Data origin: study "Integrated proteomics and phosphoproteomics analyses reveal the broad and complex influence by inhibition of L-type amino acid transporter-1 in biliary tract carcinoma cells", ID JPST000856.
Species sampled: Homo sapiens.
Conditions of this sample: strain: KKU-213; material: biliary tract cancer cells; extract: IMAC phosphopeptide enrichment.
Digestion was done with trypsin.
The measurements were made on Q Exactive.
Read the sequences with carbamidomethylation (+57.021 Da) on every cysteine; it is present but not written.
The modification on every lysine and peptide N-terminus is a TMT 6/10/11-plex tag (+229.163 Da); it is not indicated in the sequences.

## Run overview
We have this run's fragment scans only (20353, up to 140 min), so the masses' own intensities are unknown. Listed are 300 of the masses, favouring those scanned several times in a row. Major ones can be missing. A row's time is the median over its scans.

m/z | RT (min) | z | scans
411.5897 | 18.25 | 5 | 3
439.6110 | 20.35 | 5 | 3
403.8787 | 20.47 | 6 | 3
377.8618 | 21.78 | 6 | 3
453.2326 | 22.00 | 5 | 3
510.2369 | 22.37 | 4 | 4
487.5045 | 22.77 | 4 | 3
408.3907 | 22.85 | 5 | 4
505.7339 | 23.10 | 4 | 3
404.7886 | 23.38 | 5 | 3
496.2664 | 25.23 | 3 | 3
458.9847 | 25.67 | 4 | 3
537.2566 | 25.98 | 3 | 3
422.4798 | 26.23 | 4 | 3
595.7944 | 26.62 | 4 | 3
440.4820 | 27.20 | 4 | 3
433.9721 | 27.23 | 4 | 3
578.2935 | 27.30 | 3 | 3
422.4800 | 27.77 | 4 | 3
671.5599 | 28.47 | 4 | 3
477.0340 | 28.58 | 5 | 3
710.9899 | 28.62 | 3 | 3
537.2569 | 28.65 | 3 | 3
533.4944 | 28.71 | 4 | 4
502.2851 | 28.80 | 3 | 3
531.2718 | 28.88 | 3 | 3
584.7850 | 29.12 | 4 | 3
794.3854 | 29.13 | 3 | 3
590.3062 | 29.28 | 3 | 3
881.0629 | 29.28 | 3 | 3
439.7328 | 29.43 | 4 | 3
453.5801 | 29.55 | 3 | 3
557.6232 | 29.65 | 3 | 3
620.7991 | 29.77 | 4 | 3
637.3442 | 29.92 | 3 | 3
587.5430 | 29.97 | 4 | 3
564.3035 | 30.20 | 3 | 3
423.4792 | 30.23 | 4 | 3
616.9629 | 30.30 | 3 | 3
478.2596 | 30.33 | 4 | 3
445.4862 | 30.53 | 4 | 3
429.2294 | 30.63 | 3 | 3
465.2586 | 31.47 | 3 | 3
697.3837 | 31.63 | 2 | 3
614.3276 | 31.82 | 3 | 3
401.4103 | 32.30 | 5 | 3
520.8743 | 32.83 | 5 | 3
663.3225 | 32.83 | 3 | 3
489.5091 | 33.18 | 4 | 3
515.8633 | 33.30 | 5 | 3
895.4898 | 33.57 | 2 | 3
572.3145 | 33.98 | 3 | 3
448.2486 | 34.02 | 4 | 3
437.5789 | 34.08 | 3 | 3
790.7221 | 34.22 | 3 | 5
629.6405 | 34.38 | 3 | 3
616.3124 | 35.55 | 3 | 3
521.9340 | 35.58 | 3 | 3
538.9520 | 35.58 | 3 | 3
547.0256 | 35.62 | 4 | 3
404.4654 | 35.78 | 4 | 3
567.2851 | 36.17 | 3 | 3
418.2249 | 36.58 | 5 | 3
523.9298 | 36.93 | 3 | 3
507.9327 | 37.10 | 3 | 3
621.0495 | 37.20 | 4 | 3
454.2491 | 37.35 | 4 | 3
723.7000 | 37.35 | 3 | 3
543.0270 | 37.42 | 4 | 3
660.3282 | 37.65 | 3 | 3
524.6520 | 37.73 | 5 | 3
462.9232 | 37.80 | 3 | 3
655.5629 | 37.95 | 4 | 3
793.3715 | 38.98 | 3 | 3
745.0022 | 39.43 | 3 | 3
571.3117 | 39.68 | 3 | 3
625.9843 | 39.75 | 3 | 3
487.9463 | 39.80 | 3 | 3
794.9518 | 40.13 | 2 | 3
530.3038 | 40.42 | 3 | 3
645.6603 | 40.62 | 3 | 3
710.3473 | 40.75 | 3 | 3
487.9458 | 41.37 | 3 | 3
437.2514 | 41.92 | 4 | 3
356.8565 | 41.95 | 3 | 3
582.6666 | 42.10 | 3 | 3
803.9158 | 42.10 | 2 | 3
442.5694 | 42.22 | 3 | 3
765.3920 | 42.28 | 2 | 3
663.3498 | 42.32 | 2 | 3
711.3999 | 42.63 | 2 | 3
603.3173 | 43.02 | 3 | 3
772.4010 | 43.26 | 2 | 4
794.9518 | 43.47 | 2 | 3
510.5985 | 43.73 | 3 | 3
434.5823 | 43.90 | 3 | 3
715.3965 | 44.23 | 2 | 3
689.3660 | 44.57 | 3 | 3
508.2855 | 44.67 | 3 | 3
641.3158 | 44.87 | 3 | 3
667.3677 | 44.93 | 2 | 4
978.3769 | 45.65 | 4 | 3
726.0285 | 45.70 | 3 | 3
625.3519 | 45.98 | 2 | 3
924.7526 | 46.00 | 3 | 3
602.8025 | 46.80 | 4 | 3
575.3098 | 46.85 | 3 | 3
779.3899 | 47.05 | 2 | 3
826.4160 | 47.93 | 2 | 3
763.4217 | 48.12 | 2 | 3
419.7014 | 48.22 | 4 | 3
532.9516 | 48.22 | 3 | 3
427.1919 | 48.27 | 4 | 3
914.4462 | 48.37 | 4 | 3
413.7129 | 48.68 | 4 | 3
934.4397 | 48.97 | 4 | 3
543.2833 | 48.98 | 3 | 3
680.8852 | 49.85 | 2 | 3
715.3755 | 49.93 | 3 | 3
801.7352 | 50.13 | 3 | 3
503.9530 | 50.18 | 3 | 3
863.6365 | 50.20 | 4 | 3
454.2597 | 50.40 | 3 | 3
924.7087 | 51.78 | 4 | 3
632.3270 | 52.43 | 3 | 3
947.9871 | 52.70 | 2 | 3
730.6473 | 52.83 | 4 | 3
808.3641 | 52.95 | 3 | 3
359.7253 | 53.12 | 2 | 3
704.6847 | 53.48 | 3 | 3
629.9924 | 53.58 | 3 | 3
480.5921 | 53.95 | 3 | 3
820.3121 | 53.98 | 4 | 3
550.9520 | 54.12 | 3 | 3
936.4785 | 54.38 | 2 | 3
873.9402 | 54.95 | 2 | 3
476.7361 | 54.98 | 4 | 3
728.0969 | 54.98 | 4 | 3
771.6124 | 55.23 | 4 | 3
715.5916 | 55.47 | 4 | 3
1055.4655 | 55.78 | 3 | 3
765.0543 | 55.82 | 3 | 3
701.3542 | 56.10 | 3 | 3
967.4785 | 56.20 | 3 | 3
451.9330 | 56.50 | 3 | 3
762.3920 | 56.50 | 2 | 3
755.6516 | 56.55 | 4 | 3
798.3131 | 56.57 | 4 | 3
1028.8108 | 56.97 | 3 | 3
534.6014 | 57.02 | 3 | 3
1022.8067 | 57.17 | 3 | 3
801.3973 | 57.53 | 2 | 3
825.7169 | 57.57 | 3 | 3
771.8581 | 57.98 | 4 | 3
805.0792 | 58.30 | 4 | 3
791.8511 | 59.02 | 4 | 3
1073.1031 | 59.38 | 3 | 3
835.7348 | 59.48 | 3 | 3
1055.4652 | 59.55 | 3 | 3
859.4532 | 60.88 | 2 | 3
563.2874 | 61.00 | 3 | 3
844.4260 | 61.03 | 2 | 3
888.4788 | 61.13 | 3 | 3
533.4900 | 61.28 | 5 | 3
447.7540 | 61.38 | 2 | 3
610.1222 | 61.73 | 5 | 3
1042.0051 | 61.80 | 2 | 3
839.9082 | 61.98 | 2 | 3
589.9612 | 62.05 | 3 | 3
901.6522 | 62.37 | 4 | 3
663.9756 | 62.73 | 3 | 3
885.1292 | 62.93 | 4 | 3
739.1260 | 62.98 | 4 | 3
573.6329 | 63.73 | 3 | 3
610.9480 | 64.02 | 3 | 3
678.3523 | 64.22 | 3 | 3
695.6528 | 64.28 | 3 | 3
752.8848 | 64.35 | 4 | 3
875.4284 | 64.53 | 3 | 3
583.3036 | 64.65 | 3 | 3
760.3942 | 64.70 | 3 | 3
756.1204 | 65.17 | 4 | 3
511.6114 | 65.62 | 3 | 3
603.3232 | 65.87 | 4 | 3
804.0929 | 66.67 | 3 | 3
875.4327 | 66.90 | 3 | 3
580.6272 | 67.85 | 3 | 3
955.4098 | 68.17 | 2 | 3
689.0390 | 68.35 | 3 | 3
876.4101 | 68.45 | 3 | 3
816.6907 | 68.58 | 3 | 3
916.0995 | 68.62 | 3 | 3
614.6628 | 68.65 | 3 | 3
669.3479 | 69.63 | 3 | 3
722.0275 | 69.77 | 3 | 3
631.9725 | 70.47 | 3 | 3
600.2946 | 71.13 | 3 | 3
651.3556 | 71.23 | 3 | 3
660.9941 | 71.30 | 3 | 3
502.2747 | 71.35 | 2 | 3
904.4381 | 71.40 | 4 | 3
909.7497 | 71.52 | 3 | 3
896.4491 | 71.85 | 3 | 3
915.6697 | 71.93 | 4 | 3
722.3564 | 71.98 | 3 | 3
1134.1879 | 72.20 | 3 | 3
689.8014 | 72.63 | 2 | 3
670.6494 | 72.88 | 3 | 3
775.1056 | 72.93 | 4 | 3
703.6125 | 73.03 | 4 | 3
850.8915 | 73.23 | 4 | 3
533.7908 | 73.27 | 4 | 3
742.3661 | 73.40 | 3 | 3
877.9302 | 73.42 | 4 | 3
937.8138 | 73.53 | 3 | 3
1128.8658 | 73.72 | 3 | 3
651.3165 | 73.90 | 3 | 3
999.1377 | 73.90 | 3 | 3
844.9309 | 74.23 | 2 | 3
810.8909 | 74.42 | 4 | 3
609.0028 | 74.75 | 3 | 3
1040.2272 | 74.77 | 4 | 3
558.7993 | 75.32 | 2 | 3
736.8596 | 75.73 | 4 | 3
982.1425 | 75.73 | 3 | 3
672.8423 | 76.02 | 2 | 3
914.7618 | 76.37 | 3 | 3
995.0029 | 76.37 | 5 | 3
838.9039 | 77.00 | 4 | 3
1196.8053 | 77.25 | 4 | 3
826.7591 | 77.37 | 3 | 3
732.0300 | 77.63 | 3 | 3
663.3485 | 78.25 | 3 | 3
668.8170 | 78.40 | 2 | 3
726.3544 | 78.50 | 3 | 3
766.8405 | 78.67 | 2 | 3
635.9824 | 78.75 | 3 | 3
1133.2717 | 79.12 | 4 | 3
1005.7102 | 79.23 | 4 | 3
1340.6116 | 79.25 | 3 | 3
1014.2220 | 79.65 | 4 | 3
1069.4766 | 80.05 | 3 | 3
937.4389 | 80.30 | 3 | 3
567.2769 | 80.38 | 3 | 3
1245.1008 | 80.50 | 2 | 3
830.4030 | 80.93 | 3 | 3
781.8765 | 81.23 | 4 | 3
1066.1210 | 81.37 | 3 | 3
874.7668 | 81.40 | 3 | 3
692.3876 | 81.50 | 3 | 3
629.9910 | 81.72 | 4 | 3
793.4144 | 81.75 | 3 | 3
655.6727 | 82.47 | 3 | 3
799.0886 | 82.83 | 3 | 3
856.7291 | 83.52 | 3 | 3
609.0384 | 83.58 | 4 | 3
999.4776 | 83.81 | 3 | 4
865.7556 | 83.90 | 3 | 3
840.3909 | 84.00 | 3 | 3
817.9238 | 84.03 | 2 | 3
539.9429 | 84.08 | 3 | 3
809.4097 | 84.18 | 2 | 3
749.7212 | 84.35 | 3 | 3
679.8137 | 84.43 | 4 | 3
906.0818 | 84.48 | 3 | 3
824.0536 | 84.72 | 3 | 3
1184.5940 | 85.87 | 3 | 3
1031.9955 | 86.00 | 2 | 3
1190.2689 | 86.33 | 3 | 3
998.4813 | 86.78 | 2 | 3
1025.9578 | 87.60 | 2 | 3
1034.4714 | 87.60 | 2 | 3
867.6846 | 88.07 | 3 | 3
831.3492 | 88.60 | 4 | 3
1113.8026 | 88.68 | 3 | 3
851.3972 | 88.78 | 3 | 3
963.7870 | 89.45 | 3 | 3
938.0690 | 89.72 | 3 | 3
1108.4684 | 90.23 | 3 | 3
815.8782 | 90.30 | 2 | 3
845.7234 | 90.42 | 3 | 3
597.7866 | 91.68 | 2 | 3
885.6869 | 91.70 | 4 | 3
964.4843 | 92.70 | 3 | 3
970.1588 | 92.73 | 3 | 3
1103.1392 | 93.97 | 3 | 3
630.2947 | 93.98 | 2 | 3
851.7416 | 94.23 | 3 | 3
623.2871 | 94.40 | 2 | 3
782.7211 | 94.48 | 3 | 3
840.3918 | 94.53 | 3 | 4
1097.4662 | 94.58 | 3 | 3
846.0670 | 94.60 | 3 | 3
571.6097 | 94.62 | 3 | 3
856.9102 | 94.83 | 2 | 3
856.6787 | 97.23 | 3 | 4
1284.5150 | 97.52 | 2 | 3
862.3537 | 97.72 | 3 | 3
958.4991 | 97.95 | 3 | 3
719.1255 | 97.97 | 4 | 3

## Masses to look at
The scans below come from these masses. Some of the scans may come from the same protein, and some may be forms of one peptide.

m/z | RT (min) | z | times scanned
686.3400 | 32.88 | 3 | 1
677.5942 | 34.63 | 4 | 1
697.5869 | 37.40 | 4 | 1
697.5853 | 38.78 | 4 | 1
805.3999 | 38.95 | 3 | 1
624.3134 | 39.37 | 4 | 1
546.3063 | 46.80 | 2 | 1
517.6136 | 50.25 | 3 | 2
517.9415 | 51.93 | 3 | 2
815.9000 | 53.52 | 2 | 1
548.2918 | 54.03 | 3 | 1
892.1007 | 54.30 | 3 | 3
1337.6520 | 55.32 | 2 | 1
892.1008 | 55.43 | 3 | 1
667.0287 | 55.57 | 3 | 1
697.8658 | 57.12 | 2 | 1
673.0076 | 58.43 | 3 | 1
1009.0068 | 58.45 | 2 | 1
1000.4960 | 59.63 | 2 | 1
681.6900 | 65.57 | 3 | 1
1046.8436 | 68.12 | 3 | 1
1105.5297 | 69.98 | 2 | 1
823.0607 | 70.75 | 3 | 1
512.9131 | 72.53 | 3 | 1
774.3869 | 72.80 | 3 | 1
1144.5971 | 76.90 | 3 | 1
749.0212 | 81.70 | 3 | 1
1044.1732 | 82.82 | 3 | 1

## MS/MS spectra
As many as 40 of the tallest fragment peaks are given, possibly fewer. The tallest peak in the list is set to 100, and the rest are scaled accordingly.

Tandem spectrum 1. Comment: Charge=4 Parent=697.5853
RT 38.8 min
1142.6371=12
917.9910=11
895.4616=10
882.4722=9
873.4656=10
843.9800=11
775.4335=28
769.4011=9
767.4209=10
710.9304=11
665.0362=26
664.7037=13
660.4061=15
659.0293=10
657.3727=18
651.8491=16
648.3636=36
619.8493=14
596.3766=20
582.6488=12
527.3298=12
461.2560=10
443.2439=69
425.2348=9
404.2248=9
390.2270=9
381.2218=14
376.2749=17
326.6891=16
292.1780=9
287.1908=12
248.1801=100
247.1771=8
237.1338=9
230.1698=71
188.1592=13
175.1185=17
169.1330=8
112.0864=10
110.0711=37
What each peak is:
mz,ion
110.07,immonium H
112.09,immonium R-NH3
230.17,tag ion
287.19,b1
292.18,b4-H3PO4²⁺
376.27,y1
404.22,b6-H3PO4²⁺
596.38,y8²⁺
660.41,y9²⁺
710.93,y10²⁺
Ranking:
* GRAS(+79.97)SHS(+79.97)S(+79.97)QTQGGGSVTKK 0.50
* GRASS(+79.97)HS(+79.97)S(+79.97)QTQGGGSVTKK 0.10
* GRAS(+79.97)S(+79.97)HS(+79.97)SQTQGGGSVTKK 0.10
* GRAS(+79.97)SHS(+79.97)SQT(+79.97)QGGGSVTKK 0.05
* something unlisted 0.25
The peaks do not settle the modification site.

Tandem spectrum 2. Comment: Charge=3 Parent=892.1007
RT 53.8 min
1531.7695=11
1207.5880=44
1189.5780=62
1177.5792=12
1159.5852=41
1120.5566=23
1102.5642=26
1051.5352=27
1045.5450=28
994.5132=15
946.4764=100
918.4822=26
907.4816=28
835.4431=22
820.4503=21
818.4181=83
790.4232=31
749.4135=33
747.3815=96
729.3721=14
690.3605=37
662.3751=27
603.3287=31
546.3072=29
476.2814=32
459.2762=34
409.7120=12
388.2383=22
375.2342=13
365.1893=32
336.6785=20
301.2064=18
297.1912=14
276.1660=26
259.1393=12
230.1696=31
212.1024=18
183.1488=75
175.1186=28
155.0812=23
What each peak is:
mz,ion
155.08,int GP
175.12,y1
212.10,int GGP
230.17,tag ion
259.14,y2-NH3
276.17,y2
301.21,b1
375.23,y3
388.24,b2
459.28,b3
476.28,y4
546.31,b4
603.33,b5
662.38,y6
690.36,b6
729.37,b7-H2O
747.38,b7
749.41,y7
790.42,a8
818.42,b8
820.45,y8
907.48,y9
918.48,a9
946.48,b9
994.51,y10
1045.55,b10
1051.54,y11
1102.56,b11
1120.56,y12-H3PO4
1159.59,b12
1207.59,y13-H3PO4
1531.77,y17-H3PO4
Ranking:
* ASASGSGAQVGGPISS(+79.97)GSSASSVTVTR 0.90
* ASASGSGAQVGGPIS(+79.97)SGSSASSVTVTR 0.05
The peaks do not settle the modification site.

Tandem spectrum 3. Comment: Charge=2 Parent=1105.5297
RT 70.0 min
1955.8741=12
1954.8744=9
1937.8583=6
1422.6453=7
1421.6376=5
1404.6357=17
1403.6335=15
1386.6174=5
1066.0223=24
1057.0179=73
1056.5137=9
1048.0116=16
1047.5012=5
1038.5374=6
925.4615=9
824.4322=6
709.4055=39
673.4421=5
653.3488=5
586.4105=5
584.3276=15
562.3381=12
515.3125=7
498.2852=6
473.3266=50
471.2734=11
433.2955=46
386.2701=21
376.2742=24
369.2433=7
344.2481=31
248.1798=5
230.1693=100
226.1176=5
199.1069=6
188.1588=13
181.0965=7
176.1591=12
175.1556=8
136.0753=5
What each peak is:
mz,ion
230.17,tag ion
376.27,y1
386.27,b1
433.30,y2
498.29,b2-NH3
515.31,b2
562.34,y3
584.33,b3-H3PO4
709.41,y4
824.43,y5
1386.62,b10
Ranking:
* RES(+79.97)CGSSVLTDFEGK 0.40
* RESCGSS(+79.97)VLTDFEGK 0.25
* RESCGS(+79.97)SVLTDFEGK 0.25
* RESCGSSVLT(+79.97)DFEGK 0.05
The peaks do not settle the modification site.

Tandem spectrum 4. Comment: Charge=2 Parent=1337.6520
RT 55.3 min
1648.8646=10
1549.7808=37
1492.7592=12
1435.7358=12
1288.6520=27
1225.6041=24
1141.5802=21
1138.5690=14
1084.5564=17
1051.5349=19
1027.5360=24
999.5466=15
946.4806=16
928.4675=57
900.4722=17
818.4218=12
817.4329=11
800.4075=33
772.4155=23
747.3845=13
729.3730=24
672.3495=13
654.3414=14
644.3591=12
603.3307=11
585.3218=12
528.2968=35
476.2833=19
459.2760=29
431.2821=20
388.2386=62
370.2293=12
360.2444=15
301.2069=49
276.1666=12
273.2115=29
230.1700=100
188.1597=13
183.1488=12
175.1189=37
Same neutral mass as scan 2, at another charge, but 2 min later. A modification may sit on another residue here, which would move the fragments between the two sites. The peaks in common include that scan's b1, b2, b3, b5, y1, y2, y4 and y11.
What each peak is:
mz,ion
175.12,y1
230.17,tag ion
273.21,a1
276.17,y2
301.21,b1
360.24,a2
370.23,b2-H2O
388.24,b2
431.28,a3
459.28,b3
476.28,y4
528.30,b4-H2O
585.32,b5-H2O
603.33,b5
672.35,b6-H3PO4
729.37,b7-H3PO4
800.41,b8-H3PO4
928.47,b9-H3PO4
1027.54,b10-H3PO4
1051.53,y11
1084.56,b11-H3PO4
1138.57,y12
1141.58,b12-H3PO4
1225.60,y13
1288.65,p-H3PO4²⁺
1435.74,y15
1492.76,y16
1549.78,y17
Ranking:
* ASASGS(+79.97)GAQVGGPISSGSSASSVTVTR 0.80
* ASAS(+79.97)GSGAQVGGPISSGSSASSVTVTR 0.15
The peaks do not settle the modification site.

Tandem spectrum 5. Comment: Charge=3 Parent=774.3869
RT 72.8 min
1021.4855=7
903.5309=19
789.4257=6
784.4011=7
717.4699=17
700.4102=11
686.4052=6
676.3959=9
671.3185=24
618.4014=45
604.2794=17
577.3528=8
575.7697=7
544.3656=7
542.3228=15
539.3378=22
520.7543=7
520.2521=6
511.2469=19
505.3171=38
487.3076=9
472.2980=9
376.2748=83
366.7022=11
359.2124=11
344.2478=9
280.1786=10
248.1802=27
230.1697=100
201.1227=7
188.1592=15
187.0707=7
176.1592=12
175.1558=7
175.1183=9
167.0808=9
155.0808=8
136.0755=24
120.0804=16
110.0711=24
What each peak is:
mz,ion
120.08,immonium F
136.08,immonium Y
230.17,tag ion
359.21,b1
376.27,y1
472.30,b2
520.25,int AEYR
577.35,y3
700.41,b4
Ranking:
* ELIDAEYRFS(+79.97)PNSNK 0.20
* ELIDAEY(+79.97)RFSPNSNK 0.05
* something unlisted 0.75
The peaks do not settle the modification site.

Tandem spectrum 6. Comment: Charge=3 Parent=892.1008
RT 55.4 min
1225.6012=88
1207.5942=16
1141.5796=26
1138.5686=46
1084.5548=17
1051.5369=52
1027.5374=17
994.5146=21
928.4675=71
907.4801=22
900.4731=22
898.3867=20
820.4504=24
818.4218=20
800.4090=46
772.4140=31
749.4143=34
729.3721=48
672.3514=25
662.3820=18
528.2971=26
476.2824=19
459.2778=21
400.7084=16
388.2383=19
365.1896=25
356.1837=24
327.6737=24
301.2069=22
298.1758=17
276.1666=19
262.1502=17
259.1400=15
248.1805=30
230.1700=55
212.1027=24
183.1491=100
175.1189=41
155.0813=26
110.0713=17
Same precursor as scan 2, but 2 min later. A modification may sit on another residue here, which would move the fragments between the two sites. Shared peaks include scan 2's y2, y4, y6, y7, y8, y9, y10 and y11.
What each peak is:
mz,ion
155.08,int GP
175.12,y1
212.10,int GGP
230.17,tag ion
259.14,y2-NH3
276.17,y2
298.18,int PIS
301.21,b1
388.24,b2
459.28,b3
476.28,y4
528.30,b4-H3PO4
662.38,y6
672.35,b6-H3PO4
729.37,b7-H3PO4
749.41,y7
800.41,b8-H3PO4
820.45,y8
898.39,b8
907.48,y9
928.47,b9-H3PO4
994.51,y10
1027.54,b10-H3PO4
1051.54,y11
1084.55,b11-H3PO4
1138.57,y12
1141.58,b12-H3PO4
1207.59,y13-H2O
1225.60,y13
Ranking:
* ASAS(+79.97)GSGAQVGGPISSGSSASSVTVTR 0.65
* ASASGS(+79.97)GAQVGGPISSGSSASSVTVTR 0.30
The peaks do not settle the modification site.

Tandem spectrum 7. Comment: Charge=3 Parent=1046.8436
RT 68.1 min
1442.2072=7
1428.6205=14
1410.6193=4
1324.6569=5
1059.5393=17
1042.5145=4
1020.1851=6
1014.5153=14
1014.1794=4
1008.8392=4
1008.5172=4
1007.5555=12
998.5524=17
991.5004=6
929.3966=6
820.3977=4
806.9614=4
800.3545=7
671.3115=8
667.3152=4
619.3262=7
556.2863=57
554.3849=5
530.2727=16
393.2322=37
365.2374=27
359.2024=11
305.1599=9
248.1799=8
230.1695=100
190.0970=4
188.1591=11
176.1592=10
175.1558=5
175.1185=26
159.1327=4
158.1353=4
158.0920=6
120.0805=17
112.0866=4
What each peak is:
mz,ion
112.09,immonium R-NH3
120.08,immonium F
158.09,y1-NH3
175.12,y1
230.17,tag ion
305.16,y2-NH3
365.24,a1
393.23,b1
530.27,b7-H3PO4²⁺
554.38,int PVK
556.29,y4
619.33,b3
671.31,y5
800.35,y6
806.96,b10-H3PO4²⁺
820.40,b5
929.40,y7
991.50,b13²⁺
1014.18,p-H3PO4³⁺
1014.52,p-H3PO4³⁺ iso1
1059.54,b7-H3PO4
1324.66,y21-H3PO4²⁺
1410.62,y12-H2O
1428.62,y12
Ranking:
* YPESNRT(+79.97)PVKPSSVEEEDSFFR 0.98

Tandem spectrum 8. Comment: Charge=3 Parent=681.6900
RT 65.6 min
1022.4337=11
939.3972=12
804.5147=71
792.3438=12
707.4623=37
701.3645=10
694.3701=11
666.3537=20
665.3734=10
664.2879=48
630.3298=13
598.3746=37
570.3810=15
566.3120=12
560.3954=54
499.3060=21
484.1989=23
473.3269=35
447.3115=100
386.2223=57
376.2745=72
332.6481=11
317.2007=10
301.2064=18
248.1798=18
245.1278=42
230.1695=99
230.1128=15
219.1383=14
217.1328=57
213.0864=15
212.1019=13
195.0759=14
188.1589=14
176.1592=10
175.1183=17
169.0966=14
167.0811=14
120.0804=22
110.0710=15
What each peak is:
mz,ion
120.08,immonium F
169.10,int AP
212.10,int TQ-H2O
217.13,int PF-CO
230.11,int TQ
230.17,tag ion
245.13,int PF
317.20,b1
376.27,y1
386.22,b2-H3PO4
447.31,y2
484.20,b2
560.40,y3
664.29,b4-H2O
707.46,y4
792.34,b5-H2O
804.51,y5
939.40,b6
1022.43,b7-H2O
Ranking:
* SS(+79.97)PTQETQAPFIAK 0.98

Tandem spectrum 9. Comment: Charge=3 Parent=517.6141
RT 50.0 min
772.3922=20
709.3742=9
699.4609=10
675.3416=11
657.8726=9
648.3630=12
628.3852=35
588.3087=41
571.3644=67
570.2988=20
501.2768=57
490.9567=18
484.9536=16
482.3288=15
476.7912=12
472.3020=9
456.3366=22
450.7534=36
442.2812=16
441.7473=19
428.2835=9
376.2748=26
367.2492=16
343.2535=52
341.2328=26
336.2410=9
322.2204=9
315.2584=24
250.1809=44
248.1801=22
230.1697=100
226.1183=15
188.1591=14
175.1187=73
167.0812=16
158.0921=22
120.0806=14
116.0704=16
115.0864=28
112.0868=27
What each peak is:
mz,ion
112.09,immonium R-NH3
158.09,y1-NH3
175.12,y1
230.17,tag ion
250.18,b2²⁺
315.26,a1
341.23,b4-H3PO4²⁺
343.25,b1
482.33,b2-NH3
484.95,p-H3PO4³⁺
570.30,y5-H2O
588.31,y5
675.34,y6
772.39,y7
Ranking:
* LRLS(+79.97)PSPTSQR 0.99

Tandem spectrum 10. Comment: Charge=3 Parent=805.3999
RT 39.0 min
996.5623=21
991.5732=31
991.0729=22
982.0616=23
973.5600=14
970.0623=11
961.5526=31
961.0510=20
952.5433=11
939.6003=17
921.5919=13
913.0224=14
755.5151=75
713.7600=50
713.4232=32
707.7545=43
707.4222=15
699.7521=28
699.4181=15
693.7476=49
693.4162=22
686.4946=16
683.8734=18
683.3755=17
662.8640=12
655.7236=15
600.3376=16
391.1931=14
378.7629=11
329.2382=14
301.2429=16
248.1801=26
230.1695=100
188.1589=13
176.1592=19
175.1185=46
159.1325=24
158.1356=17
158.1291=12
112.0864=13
What each peak is: none
Ranking: no peptide assigned

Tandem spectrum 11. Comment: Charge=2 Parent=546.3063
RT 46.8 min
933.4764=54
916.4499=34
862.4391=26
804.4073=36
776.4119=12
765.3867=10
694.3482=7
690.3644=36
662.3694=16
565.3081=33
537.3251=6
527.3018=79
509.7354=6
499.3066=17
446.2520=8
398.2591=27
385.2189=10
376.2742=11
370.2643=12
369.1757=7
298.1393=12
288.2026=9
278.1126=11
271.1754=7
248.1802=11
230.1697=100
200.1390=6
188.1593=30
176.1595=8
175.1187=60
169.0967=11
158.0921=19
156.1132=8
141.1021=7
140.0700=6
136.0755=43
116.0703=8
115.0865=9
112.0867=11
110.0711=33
What each peak is:
mz,ion
112.09,immonium R-NH3
136.08,immonium Y
141.10,int AP-CO
158.09,y1-NH3
169.10,int AP
175.12,y1
230.17,tag ion
271.18,y2-NH3
278.11,int YN
288.20,y2
385.22,y3-NH3
499.31,a3
527.30,b3
565.31,y4
662.37,a4
690.36,b4
776.41,a5
804.41,b5
Ranking:
* Q(+0.98)APYNIR 0.90

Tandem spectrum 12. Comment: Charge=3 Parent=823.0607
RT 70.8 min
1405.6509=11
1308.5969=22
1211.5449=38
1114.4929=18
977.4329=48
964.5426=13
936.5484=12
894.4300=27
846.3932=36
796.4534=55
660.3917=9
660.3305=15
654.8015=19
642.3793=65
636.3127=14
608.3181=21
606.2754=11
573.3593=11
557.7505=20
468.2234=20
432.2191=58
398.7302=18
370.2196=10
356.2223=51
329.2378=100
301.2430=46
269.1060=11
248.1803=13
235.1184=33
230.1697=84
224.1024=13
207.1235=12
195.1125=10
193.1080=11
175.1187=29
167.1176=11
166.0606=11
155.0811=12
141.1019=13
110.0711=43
What each peak is:
mz,ion
110.07,immonium H
155.08,int PG
167.12,int PP-CO
175.12,y1
195.11,int PP
207.12,int PH-CO
230.17,tag ion
235.12,int PH
269.11,int HM
301.24,a1
329.24,b1
432.22,y3
557.75,y9²⁺
573.36,b3
606.28,y10²⁺
642.38,b4-H3PO4
654.80,y11²⁺
660.33,y5
796.45,b6-H3PO4
846.39,y7
894.43,b6
964.54,b8-H3PO4
977.43,y8
1114.49,y9
1211.54,y10
1308.60,y11
1405.65,y12
Ranking:
* VPFS(+79.97)PGPAPPPHMGELDQER 0.99

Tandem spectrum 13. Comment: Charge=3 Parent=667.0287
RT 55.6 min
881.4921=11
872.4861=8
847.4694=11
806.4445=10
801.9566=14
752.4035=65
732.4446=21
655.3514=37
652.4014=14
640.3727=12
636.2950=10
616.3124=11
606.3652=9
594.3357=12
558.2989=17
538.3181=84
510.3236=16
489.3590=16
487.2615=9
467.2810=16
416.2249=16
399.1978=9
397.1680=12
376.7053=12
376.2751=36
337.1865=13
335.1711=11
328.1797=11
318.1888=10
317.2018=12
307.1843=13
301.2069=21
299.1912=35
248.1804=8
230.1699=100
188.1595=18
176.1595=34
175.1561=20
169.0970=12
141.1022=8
What each peak is:
mz,ion
230.17,tag ion
376.28,y1
397.17,b1
489.36,y2
652.40,y7²⁺
732.44,y4
801.96,y10²⁺
847.47,y5
Ranking:
* S(+79.97)PSDKVDNELK 0.98

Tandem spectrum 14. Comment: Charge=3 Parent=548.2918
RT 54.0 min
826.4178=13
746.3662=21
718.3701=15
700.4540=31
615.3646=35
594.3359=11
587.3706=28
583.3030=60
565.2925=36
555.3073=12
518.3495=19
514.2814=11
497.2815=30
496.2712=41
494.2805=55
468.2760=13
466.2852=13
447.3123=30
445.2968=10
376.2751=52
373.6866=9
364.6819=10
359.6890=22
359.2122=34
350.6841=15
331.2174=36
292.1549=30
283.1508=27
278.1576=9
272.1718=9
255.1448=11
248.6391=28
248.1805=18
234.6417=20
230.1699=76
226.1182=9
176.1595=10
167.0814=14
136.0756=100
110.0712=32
What each peak is:
mz,ion
110.07,immonium H
136.08,immonium Y
230.17,tag ion
248.64,b2²⁺
283.15,b3-H2O²⁺
292.15,b3²⁺
331.22,a1
359.21,b1
364.68,b4-H2O²⁺
373.69,b4²⁺
376.28,y1
447.31,y2
468.28,a2
496.27,b2
518.35,y3
555.31,a3
565.29,b3-H2O
583.30,b3
587.37,y4-H3PO4
700.45,y5-H3PO4
718.37,a4
746.37,b4
Ranking:
* EHSYVLS(+79.97)AAK 0.99

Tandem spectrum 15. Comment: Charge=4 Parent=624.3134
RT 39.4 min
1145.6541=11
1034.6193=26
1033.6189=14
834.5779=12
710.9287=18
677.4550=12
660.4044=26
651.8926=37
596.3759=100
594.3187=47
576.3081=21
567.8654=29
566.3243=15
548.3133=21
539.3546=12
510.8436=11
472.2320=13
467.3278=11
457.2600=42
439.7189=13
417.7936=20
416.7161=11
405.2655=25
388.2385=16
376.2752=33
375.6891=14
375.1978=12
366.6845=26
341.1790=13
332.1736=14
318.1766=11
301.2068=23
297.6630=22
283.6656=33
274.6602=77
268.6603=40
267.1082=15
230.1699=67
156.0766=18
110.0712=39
What each peak is:
mz,ion
110.07,immonium H
230.17,tag ion
297.66,b4-H3PO4²⁺
301.21,b1
341.18,b5-H3PO4²⁺
376.28,y1
388.24,b2
417.79,y3²⁺
457.26,b3-H3PO4
467.33,y4²⁺
510.84,y5²⁺
539.35,y6²⁺
567.87,y7²⁺
594.32,b4-H3PO4
596.38,y8²⁺
651.89,y9-NH3²⁺
660.40,y9²⁺
710.93,y10²⁺
834.58,y3
Ranking:
* ASS(+79.97)HSS(+79.97)QTQGGGSVTKK 0.75
* ASS(+79.97)HS(+79.97)SQTQGGGSVTKK 0.10
* ASS(+79.97)HSSQT(+79.97)QGGGSVTKK 0.05
The peaks do not settle the modification site.

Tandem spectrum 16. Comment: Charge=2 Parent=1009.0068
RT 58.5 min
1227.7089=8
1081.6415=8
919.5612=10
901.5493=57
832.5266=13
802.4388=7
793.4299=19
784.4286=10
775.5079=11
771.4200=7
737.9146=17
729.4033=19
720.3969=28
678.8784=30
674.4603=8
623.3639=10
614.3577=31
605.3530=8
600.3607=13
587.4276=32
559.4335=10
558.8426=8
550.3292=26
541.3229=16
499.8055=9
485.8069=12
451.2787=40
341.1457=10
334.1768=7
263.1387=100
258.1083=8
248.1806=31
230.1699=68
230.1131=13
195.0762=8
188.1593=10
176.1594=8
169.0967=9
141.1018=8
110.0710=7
What each peak is:
mz,ion
141.10,int AP-CO
169.10,int AP
230.11,int TQ
230.17,tag ion
258.11,int QE
263.14,y2
334.18,y3
550.33,b7-H3PO4²⁺
559.43,a1
587.43,b1
614.36,b8-H3PO4²⁺
674.46,b2
678.88,b9-H3PO4²⁺
729.40,b10-H3PO4²⁺
775.51,b3
793.43,b11-H3PO4²⁺
832.53,b4
901.55,b5-H3PO4
1227.71,b8-H3PO4
Ranking:
* KSTGS(+79.97)PTQETQAPF 0.98

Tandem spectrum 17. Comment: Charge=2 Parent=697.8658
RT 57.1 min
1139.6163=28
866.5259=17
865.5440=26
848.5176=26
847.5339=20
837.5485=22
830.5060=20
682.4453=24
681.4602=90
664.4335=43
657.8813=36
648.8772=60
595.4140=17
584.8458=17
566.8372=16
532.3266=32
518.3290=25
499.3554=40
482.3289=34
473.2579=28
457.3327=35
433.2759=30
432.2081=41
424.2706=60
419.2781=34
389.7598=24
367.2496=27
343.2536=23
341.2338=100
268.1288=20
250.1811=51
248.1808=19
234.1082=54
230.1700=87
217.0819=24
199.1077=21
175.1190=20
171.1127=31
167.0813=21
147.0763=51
What each peak is:
mz,ion
147.08,y1
171.11,int PT-CO
199.11,int PT
217.08,y2-NH3
230.17,tag ion
234.11,y2
343.25,b1
389.76,b5-H3PO4²⁺
432.21,y4
433.28,b6-H3PO4²⁺
473.26,b6-H2O²⁺
482.33,b2-NH3
499.36,b2
532.33,b8-H3PO4²⁺
595.41,b3-NH3
648.88,p-H3PO4²⁺
681.46,b4-H3PO4
865.54,b6-H3PO4
Ranking:
* LRLS(+79.97)PSPTSQ 0.98

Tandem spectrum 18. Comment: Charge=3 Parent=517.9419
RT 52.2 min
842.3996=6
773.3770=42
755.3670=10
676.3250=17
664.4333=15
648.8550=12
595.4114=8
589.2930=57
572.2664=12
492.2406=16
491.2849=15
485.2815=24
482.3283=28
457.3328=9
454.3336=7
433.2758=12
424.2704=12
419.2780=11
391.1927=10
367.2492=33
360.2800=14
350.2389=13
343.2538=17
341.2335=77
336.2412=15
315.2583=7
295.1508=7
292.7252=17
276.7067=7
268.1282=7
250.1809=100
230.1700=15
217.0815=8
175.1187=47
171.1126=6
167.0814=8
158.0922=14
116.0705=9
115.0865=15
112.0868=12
What each peak is:
mz,ion
112.09,immonium R-NH3
158.09,y1-NH3
175.12,y1
217.08,int SQ(+0.98)
230.17,tag ion
250.18,b2²⁺
315.26,a1
341.23,b4-H2O²⁺
343.25,b1
350.24,b4²⁺
391.19,y3
433.28,b6-H2O²⁺
482.33,b2-NH3
485.28,p-H3PO4³⁺
595.41,b3-NH3
755.37,y7-H3PO4
842.40,y8-H3PO4
Ranking:
* LRLSPSPT(+79.97)SQ(+0.98)R 0.40
* something unlisted 0.60

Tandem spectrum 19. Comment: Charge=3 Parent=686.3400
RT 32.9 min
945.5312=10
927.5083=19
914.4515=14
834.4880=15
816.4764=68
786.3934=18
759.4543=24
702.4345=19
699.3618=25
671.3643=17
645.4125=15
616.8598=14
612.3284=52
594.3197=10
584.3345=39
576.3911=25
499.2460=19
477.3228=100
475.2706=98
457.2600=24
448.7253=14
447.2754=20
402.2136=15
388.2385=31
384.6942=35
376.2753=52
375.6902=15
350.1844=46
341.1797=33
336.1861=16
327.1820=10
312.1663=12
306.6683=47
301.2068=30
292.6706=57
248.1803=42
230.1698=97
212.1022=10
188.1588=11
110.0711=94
What each peak is:
mz,ion
110.07,immonium H
230.17,tag ion
301.21,b1
306.67,b4²⁺
341.18,b5-H2O²⁺
350.18,b5²⁺
376.28,y1
384.69,b6-H2O²⁺
388.24,b2
447.28,a3
448.73,b7-H2O²⁺
457.26,b3-H2O
475.27,b3
477.32,y2
499.25,b8-H2O²⁺
576.39,y3
584.33,a4
594.32,b4-H2O
612.33,b4
645.41,y4-H3PO4
671.36,a5
699.36,b5
702.43,y5-H3PO4
759.45,y6-H3PO4
786.39,b6
816.48,y7-H3PO4
914.45,b7
Ranking:
* ASSHSSQTQGGGS(+79.97)VTK 0.90
* ASSHSSQT(+79.97)QGGGSVTK 0.05
The peaks do not settle the modification site.

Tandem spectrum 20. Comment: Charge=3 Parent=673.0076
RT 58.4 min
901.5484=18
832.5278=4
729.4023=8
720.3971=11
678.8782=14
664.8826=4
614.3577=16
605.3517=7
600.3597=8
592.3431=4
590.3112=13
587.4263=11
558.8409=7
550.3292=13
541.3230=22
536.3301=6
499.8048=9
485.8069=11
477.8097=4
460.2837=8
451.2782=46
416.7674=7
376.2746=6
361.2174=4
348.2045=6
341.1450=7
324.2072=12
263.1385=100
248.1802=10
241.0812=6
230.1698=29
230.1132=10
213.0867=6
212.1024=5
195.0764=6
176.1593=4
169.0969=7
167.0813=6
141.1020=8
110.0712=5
The same neutral mass as scan 16, at another charge and at about the same time. Recurring here: that scan's b1, b4 and y2.
What each peak is:
mz,ion
141.10,int AP-CO
169.10,int AP
212.10,int TQ-H2O
230.11,int TQ
230.17,tag ion
263.14,y2
416.77,b4²⁺
451.28,b5-H3PO4²⁺
499.80,b6-H3PO4²⁺
550.33,b7-H3PO4²⁺
587.43,b1
590.31,b7-H2O²⁺
614.36,b8-H3PO4²⁺
678.88,b9-H3PO4²⁺
729.40,b10-H3PO4²⁺
832.53,b4
901.55,b5-H3PO4
Ranking:
* KSTGS(+79.97)PTQETQAPF 0.75
* something unlisted 0.25

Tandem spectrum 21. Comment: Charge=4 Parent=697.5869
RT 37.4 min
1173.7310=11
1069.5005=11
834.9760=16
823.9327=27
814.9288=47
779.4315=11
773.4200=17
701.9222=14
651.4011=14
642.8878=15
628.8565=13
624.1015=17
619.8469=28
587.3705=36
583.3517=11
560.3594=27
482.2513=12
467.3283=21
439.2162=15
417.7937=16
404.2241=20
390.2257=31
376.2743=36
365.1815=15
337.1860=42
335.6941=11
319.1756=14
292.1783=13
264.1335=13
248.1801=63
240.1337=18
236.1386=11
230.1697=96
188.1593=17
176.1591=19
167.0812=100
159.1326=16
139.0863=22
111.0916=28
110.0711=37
What each peak is:
mz,ion
110.07,immonium H
230.17,tag ion
292.18,b4-H3PO4²⁺
335.69,b5-H3PO4²⁺
376.27,y1
404.22,b6-H3PO4²⁺
417.79,y3²⁺
467.33,y4²⁺
583.35,b4-H3PO4
587.37,y8-H3PO4²⁺
651.40,y9-H3PO4²⁺
701.92,y10-H3PO4²⁺
814.93,y11²⁺
1173.73,y8-H3PO4
Ranking:
* GRAS(+79.97)SHS(+79.97)SQTQGGGS(+79.97)VTKK 0.35
* GRAS(+79.97)SHSS(+79.97)QTQGGGS(+79.97)VTKK 0.25
* GRAS(+79.97)SHSSQT(+79.97)QGGGS(+79.97)VTKK 0.05
* something unlisted 0.35
The peaks do not settle the modification site.

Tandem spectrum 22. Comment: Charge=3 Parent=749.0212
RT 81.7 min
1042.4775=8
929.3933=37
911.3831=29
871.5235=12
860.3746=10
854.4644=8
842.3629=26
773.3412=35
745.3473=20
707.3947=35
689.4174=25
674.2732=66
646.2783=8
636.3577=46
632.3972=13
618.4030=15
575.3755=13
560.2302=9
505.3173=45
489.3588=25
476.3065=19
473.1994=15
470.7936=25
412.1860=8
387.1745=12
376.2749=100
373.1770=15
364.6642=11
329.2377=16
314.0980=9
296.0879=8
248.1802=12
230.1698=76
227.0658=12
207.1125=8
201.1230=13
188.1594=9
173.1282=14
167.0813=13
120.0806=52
What each peak is:
mz,ion
120.08,immonium F
173.13,int SI-CO
201.12,int SI
230.17,tag ion
376.27,y1
473.20,b1
505.32,y2
560.23,b2
636.36,y3
646.28,a3
674.27,b3
707.39,y4
745.35,a4
773.34,b4
842.36,b5-H2O
854.46,y5
860.37,b5
929.39,b6-H2O
1042.48,b7-H2O
Ranking:
* Y(+79.97)SNVSSIEDSFAMEK 0.99

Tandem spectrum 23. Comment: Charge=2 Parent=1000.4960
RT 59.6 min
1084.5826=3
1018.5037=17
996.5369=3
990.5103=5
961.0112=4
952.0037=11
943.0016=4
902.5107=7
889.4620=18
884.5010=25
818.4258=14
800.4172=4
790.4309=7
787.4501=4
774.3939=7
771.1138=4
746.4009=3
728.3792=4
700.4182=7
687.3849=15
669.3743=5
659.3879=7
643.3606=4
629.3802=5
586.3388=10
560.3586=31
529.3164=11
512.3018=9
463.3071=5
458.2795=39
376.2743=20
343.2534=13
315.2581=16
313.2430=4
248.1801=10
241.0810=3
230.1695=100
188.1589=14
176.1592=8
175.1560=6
What each peak is:
mz,ion
230.17,tag ion
315.26,a1
343.25,b1
376.27,y1
458.28,b2
463.31,y2
529.32,b3
560.36,y3
586.34,b4
629.38,y4-H3PO4
659.39,a5
669.37,b5-H2O
687.38,b5
700.42,y5-H3PO4
787.45,y6-H3PO4
790.43,a6
800.42,b6-H2O
818.43,b6
884.50,y7-H3PO4
889.46,b7
990.51,a8
1018.50,b8
1084.58,y9-H3PO4
Ranking:
* IDAGTMAEPSAS(+79.97)PSK 0.98

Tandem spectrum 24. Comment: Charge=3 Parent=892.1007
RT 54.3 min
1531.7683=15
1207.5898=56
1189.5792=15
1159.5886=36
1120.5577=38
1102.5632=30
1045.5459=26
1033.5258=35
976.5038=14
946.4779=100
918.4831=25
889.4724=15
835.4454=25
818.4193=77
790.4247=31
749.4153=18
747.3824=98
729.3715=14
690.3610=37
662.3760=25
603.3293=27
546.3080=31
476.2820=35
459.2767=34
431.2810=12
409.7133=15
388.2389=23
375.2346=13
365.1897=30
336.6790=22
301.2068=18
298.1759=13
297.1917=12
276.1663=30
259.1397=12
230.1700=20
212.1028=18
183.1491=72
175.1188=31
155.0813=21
Same precursor as scan 2. A modification may sit on another residue here, which would move the fragments between the two sites. The peaks in common include that scan's b11, b12, y1, y2, y3, y4, y6 and y7.
What each peak is:
mz,ion
155.08,int GP
175.12,y1
212.10,int GGP
230.17,tag ion
259.14,y2-NH3
276.17,y2
298.18,int PIS
301.21,b1
375.23,y3
388.24,b2
431.28,a3
459.28,b3
476.28,y4
546.31,b4
603.33,b5
662.38,y6
690.36,b6
729.37,b7-H2O
747.38,b7
749.42,y7
790.42,a8
818.42,b8
889.47,y9-H3PO4
918.48,a9
946.48,b9
976.50,y10-H3PO4
1033.53,y11-H3PO4
1045.55,b10
1102.56,b11
1120.56,y12-H3PO4
1159.59,b12
1207.59,y13-H3PO4
1531.77,y17-H3PO4
Ranking:
* ASASGSGAQVGGPISSGSS(+79.97)ASSVTVTR 0.80
* ASASGSGAQVGGPISSGSSAS(+79.97)SVTVTR 0.10
* ASASGSGAQVGGPISSGS(+79.97)SASSVTVTR 0.05
The peaks do not settle the modification site.

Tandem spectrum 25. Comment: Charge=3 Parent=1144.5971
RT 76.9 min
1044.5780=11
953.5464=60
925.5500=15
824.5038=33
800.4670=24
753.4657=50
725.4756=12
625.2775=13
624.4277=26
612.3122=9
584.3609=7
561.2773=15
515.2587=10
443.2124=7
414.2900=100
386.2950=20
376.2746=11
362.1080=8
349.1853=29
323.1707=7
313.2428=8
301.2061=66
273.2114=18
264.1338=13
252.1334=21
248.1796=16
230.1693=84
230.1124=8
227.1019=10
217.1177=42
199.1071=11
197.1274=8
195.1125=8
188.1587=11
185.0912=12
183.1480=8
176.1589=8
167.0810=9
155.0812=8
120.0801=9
What each peak is:
mz,ion
155.08,int PG
167.08,int PS-H2O
185.09,int PS
195.11,int PP
199.11,y2-H2O
217.12,y2
227.10,int EP
230.17,tag ion
252.13,int PPG
273.21,a1
301.21,b1
349.19,int PPPG
362.11,int PPS(+79.97)
386.30,a2
414.29,b2
443.21,y4
584.36,int KPE
624.43,b4
725.48,a5
753.47,b5
800.47,y5
824.50,b6
925.55,a7
953.55,b7
Ranking:
* ALPLEAEPPPGPPS(+79.97)PSVTTEGQAVKPEPT 0.40
* ALPLEAEPPPGPPSPSVTT(+79.97)EGQAVKPEPT 0.20
* ALPLEAEPPPGPPSPS(+79.97)VTTEGQAVKPEPT 0.15
* ALPLEAEPPPGPPSPSVT(+79.97)TEGQAVKPEPT 0.15
The peaks do not settle the modification site.

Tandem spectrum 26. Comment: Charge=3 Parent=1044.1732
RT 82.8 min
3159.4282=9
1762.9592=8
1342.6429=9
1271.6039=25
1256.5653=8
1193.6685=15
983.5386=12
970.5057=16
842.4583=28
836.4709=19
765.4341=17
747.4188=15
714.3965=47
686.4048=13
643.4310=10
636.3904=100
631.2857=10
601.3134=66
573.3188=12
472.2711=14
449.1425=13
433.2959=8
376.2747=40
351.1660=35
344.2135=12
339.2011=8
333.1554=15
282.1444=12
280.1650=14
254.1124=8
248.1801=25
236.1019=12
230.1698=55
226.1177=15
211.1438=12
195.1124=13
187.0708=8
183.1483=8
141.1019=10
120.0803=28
What each peak is:
mz,ion
120.08,immonium F
183.15,int PL-CO
187.07,int GE
195.11,int PP
211.14,int PL
230.17,tag ion
282.14,int PPS
344.21,b1
376.27,y1
449.14,int PPSS(+79.97)
472.27,b2
573.32,a3
601.31,b3
636.39,y3
686.40,a4
714.40,b4
747.42,y4-H2O
765.43,y4
836.47,y5
842.46,b5
970.51,b6
983.54,y6
1193.67,y8
1271.60,b9
1342.64,b10
Ranking:
* NQEIQQGEDAFPPSS(+79.97)PLFAEPYK 0.80
* NQEIQQGEDAFPPS(+79.97)SPLFAEPYK 0.15
The peaks do not settle the modification site.

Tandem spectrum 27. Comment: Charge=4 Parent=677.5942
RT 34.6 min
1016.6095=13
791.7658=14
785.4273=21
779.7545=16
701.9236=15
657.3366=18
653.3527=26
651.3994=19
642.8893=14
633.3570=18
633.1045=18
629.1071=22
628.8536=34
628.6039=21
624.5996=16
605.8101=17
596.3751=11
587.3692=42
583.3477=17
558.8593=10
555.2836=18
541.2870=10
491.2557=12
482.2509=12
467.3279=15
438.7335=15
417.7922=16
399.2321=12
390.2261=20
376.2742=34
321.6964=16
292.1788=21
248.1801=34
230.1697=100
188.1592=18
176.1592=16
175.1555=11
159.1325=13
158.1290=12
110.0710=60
What each peak is:
mz,ion
110.07,immonium H
230.17,tag ion
292.18,b4-H3PO4²⁺
376.27,y1
417.79,y3²⁺
467.33,y4²⁺
491.26,b8-H3PO4²⁺
555.28,b9-H3PO4²⁺
558.86,y7-H3PO4²⁺
583.35,b4-H3PO4
587.37,y8-H3PO4²⁺
605.81,b10-H3PO4²⁺
651.40,y9-H3PO4²⁺
701.92,y10-H3PO4²⁺
Ranking:
* GRAS(+79.97)SHSSQTQGGGS(+79.97)VTKK 0.60
* GRASSHSS(+79.97)QTQGGGS(+79.97)VTKK 0.10
* GRASSHS(+79.97)SQTQGGGS(+79.97)VTKK 0.05
* GRASS(+79.97)HSSQTQGGGS(+79.97)VTKK 0.05
* something unlisted 0.20
The peaks do not settle the modification site.

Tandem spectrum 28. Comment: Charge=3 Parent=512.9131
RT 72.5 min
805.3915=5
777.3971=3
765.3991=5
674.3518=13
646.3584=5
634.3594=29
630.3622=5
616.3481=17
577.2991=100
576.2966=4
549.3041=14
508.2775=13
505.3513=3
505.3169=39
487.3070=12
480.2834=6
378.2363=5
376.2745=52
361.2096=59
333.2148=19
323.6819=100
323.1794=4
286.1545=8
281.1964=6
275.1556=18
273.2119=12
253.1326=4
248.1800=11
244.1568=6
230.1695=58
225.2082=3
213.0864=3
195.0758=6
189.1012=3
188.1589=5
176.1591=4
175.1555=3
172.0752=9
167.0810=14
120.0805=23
What each peak is:
mz,ion
120.08,immonium F
230.17,tag ion
244.16,y2-H2O²⁺
333.21,a1
361.21,b1
376.27,y1
480.28,a2
487.31,y2-H2O
505.32,y2
508.28,b2
577.30,b3-H3PO4
616.35,y3-H2O
634.36,y3
674.35,b4-H3PO4
765.40,y4
805.39,b5-H3PO4
Ranking:
* MFS(+79.97)PMEEK 0.99

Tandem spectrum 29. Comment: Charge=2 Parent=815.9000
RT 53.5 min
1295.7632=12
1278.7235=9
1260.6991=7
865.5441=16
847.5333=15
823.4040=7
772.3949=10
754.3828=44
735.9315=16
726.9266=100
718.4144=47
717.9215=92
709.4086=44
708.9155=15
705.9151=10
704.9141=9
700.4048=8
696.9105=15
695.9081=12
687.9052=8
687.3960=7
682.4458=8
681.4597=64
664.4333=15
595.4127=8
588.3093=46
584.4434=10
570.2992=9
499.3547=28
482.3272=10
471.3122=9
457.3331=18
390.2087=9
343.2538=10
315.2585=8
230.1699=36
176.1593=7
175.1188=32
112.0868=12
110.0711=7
Against scan 9, the neutral mass is about 79.96 Da heavier. Shared peaks include that scan's b1, y1 and y5.
What each peak is:
mz,ion
112.09,immonium R-NH3
175.12,y1
230.17,tag ion
315.26,a1
343.25,b1
390.21,y3
482.33,b2-NH3
499.35,b2
570.30,y5-H2O
584.44,a3
588.31,y5
595.41,b3-NH3
681.46,b4-H3PO4
754.38,y7-H3PO4
Ranking:
* LRLS(+79.97)PS(+79.97)PTSQR 0.80
* LRLS(+79.97)PSPT(+79.97)SQR 0.15
The peaks do not settle the modification site.

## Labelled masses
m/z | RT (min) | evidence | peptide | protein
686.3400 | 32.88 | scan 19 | ASSHSSQTQGGGS(+79.97)VTK (site uncertain) | LMNA
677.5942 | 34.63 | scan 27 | GRAS(+79.97)SHSSQTQGGGS(+79.97)VTKK (site uncertain) | LMNA
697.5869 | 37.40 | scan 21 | GRAS(+79.97)SHS(+79.97)SQTQGGGS(+79.97)VTKK (only a guess) | LMNA, if the peptide is right
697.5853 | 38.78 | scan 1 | GRAS(+79.97)SHS(+79.97)S(+79.97)QTQGGGSVTKK (only a guess) | LMNA, if the peptide is right
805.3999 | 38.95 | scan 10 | unlabelled | -
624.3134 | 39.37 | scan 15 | ASS(+79.97)HSS(+79.97)QTQGGGSVTKK (site uncertain) | LMNA
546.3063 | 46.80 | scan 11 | Q(+0.98)APYNIR | ZNF185
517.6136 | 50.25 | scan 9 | LRLS(+79.97)PSPTSQR | LMNA
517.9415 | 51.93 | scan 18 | LRLSPSPT(+79.97)SQ(+0.98)R (only a guess) | LMNA, if the peptide is right
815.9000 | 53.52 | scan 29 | LRLS(+79.97)PS(+79.97)PTSQR (site uncertain) | LMNA
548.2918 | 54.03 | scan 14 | EHSYVLS(+79.97)AAK | ZNF185 (or a close relative)
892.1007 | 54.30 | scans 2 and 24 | ASASGSGAQVGGPISS(+79.97)GSSASSVTVTR (site uncertain) | LMNA
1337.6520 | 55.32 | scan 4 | ASASGS(+79.97)GAQVGGPISSGSSASSVTVTR (site uncertain) | LMNA
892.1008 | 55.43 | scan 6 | ASAS(+79.97)GSGAQVGGPISSGSSASSVTVTR (site uncertain) | LMNA
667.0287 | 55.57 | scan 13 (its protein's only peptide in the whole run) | S(+79.97)PSDKVDNELK | QSER1 (rests on one peptide)
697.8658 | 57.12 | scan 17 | LRLS(+79.97)PSPTSQ | LMNA
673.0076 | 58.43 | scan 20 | KSTGS(+79.97)PTQETQAPF (uncertain) | ZNF185, if the peptide is right
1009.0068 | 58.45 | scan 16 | KSTGS(+79.97)PTQETQAPF | ZNF185
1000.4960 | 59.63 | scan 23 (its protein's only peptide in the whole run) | IDAGTMAEPSAS(+79.97)PSK | C9orf40 (rests on one peptide)
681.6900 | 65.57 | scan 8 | SS(+79.97)PTQETQAPFIAK | a variant or close relative of ZNF185
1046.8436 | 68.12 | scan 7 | YPESNRT(+79.97)PVKPSSVEEEDSFFR | AFF4
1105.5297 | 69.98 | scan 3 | RES(+79.97)CGSSVLTDFEGK (site uncertain) | ZNF185 (or a close relative)
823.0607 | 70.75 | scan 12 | VPFS(+79.97)PGPAPPPHMGELDQER | GIGYF2
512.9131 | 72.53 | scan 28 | MFS(+79.97)PMEEK | AFF4
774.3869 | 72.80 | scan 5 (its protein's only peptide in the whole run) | ELIDAEYRFS(+79.97)PNSNK (only a guess) | ETAA1, if the peptide is right (rests on one peptide)
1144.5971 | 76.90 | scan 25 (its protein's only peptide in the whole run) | ALPLEAEPPPGPPS(+79.97)PSVTTEGQAVKPEPT (site uncertain) | ZNF276 (rests on one peptide)
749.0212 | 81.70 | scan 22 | Y(+79.97)SNVSSIEDSFAMEK | ZNF185 (or a close relative)
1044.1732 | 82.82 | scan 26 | NQEIQQGEDAFPPSS(+79.97)PLFAEPYK (site uncertain) | AFF4

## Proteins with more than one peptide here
- Scans 2, 4, 6, 9, 15, 17, 19, 24, 27 and 29: 6 peptides of Prelamin-A/C (LMNA, P02545). These scans cover residues 387-397, 400-418 and 598-624 of its 664 residues. Scans 1, 18 and 21 may belong here too.
- Scans 3, 8, 11, 14, 16 and 22: 6 peptides of Isoform 2 of Zinc finger protein 185 (ZNF185, O15231-2) or of its close relatives. Scan 20 may belong here too.
- Scans 7, 26 and 28: 3 peptides of AF4/FMR2 family member 4 (AFF4, Q9UHB7). These scans cover residues 18-40, 668-689 and 692-699 of its 1163 residues.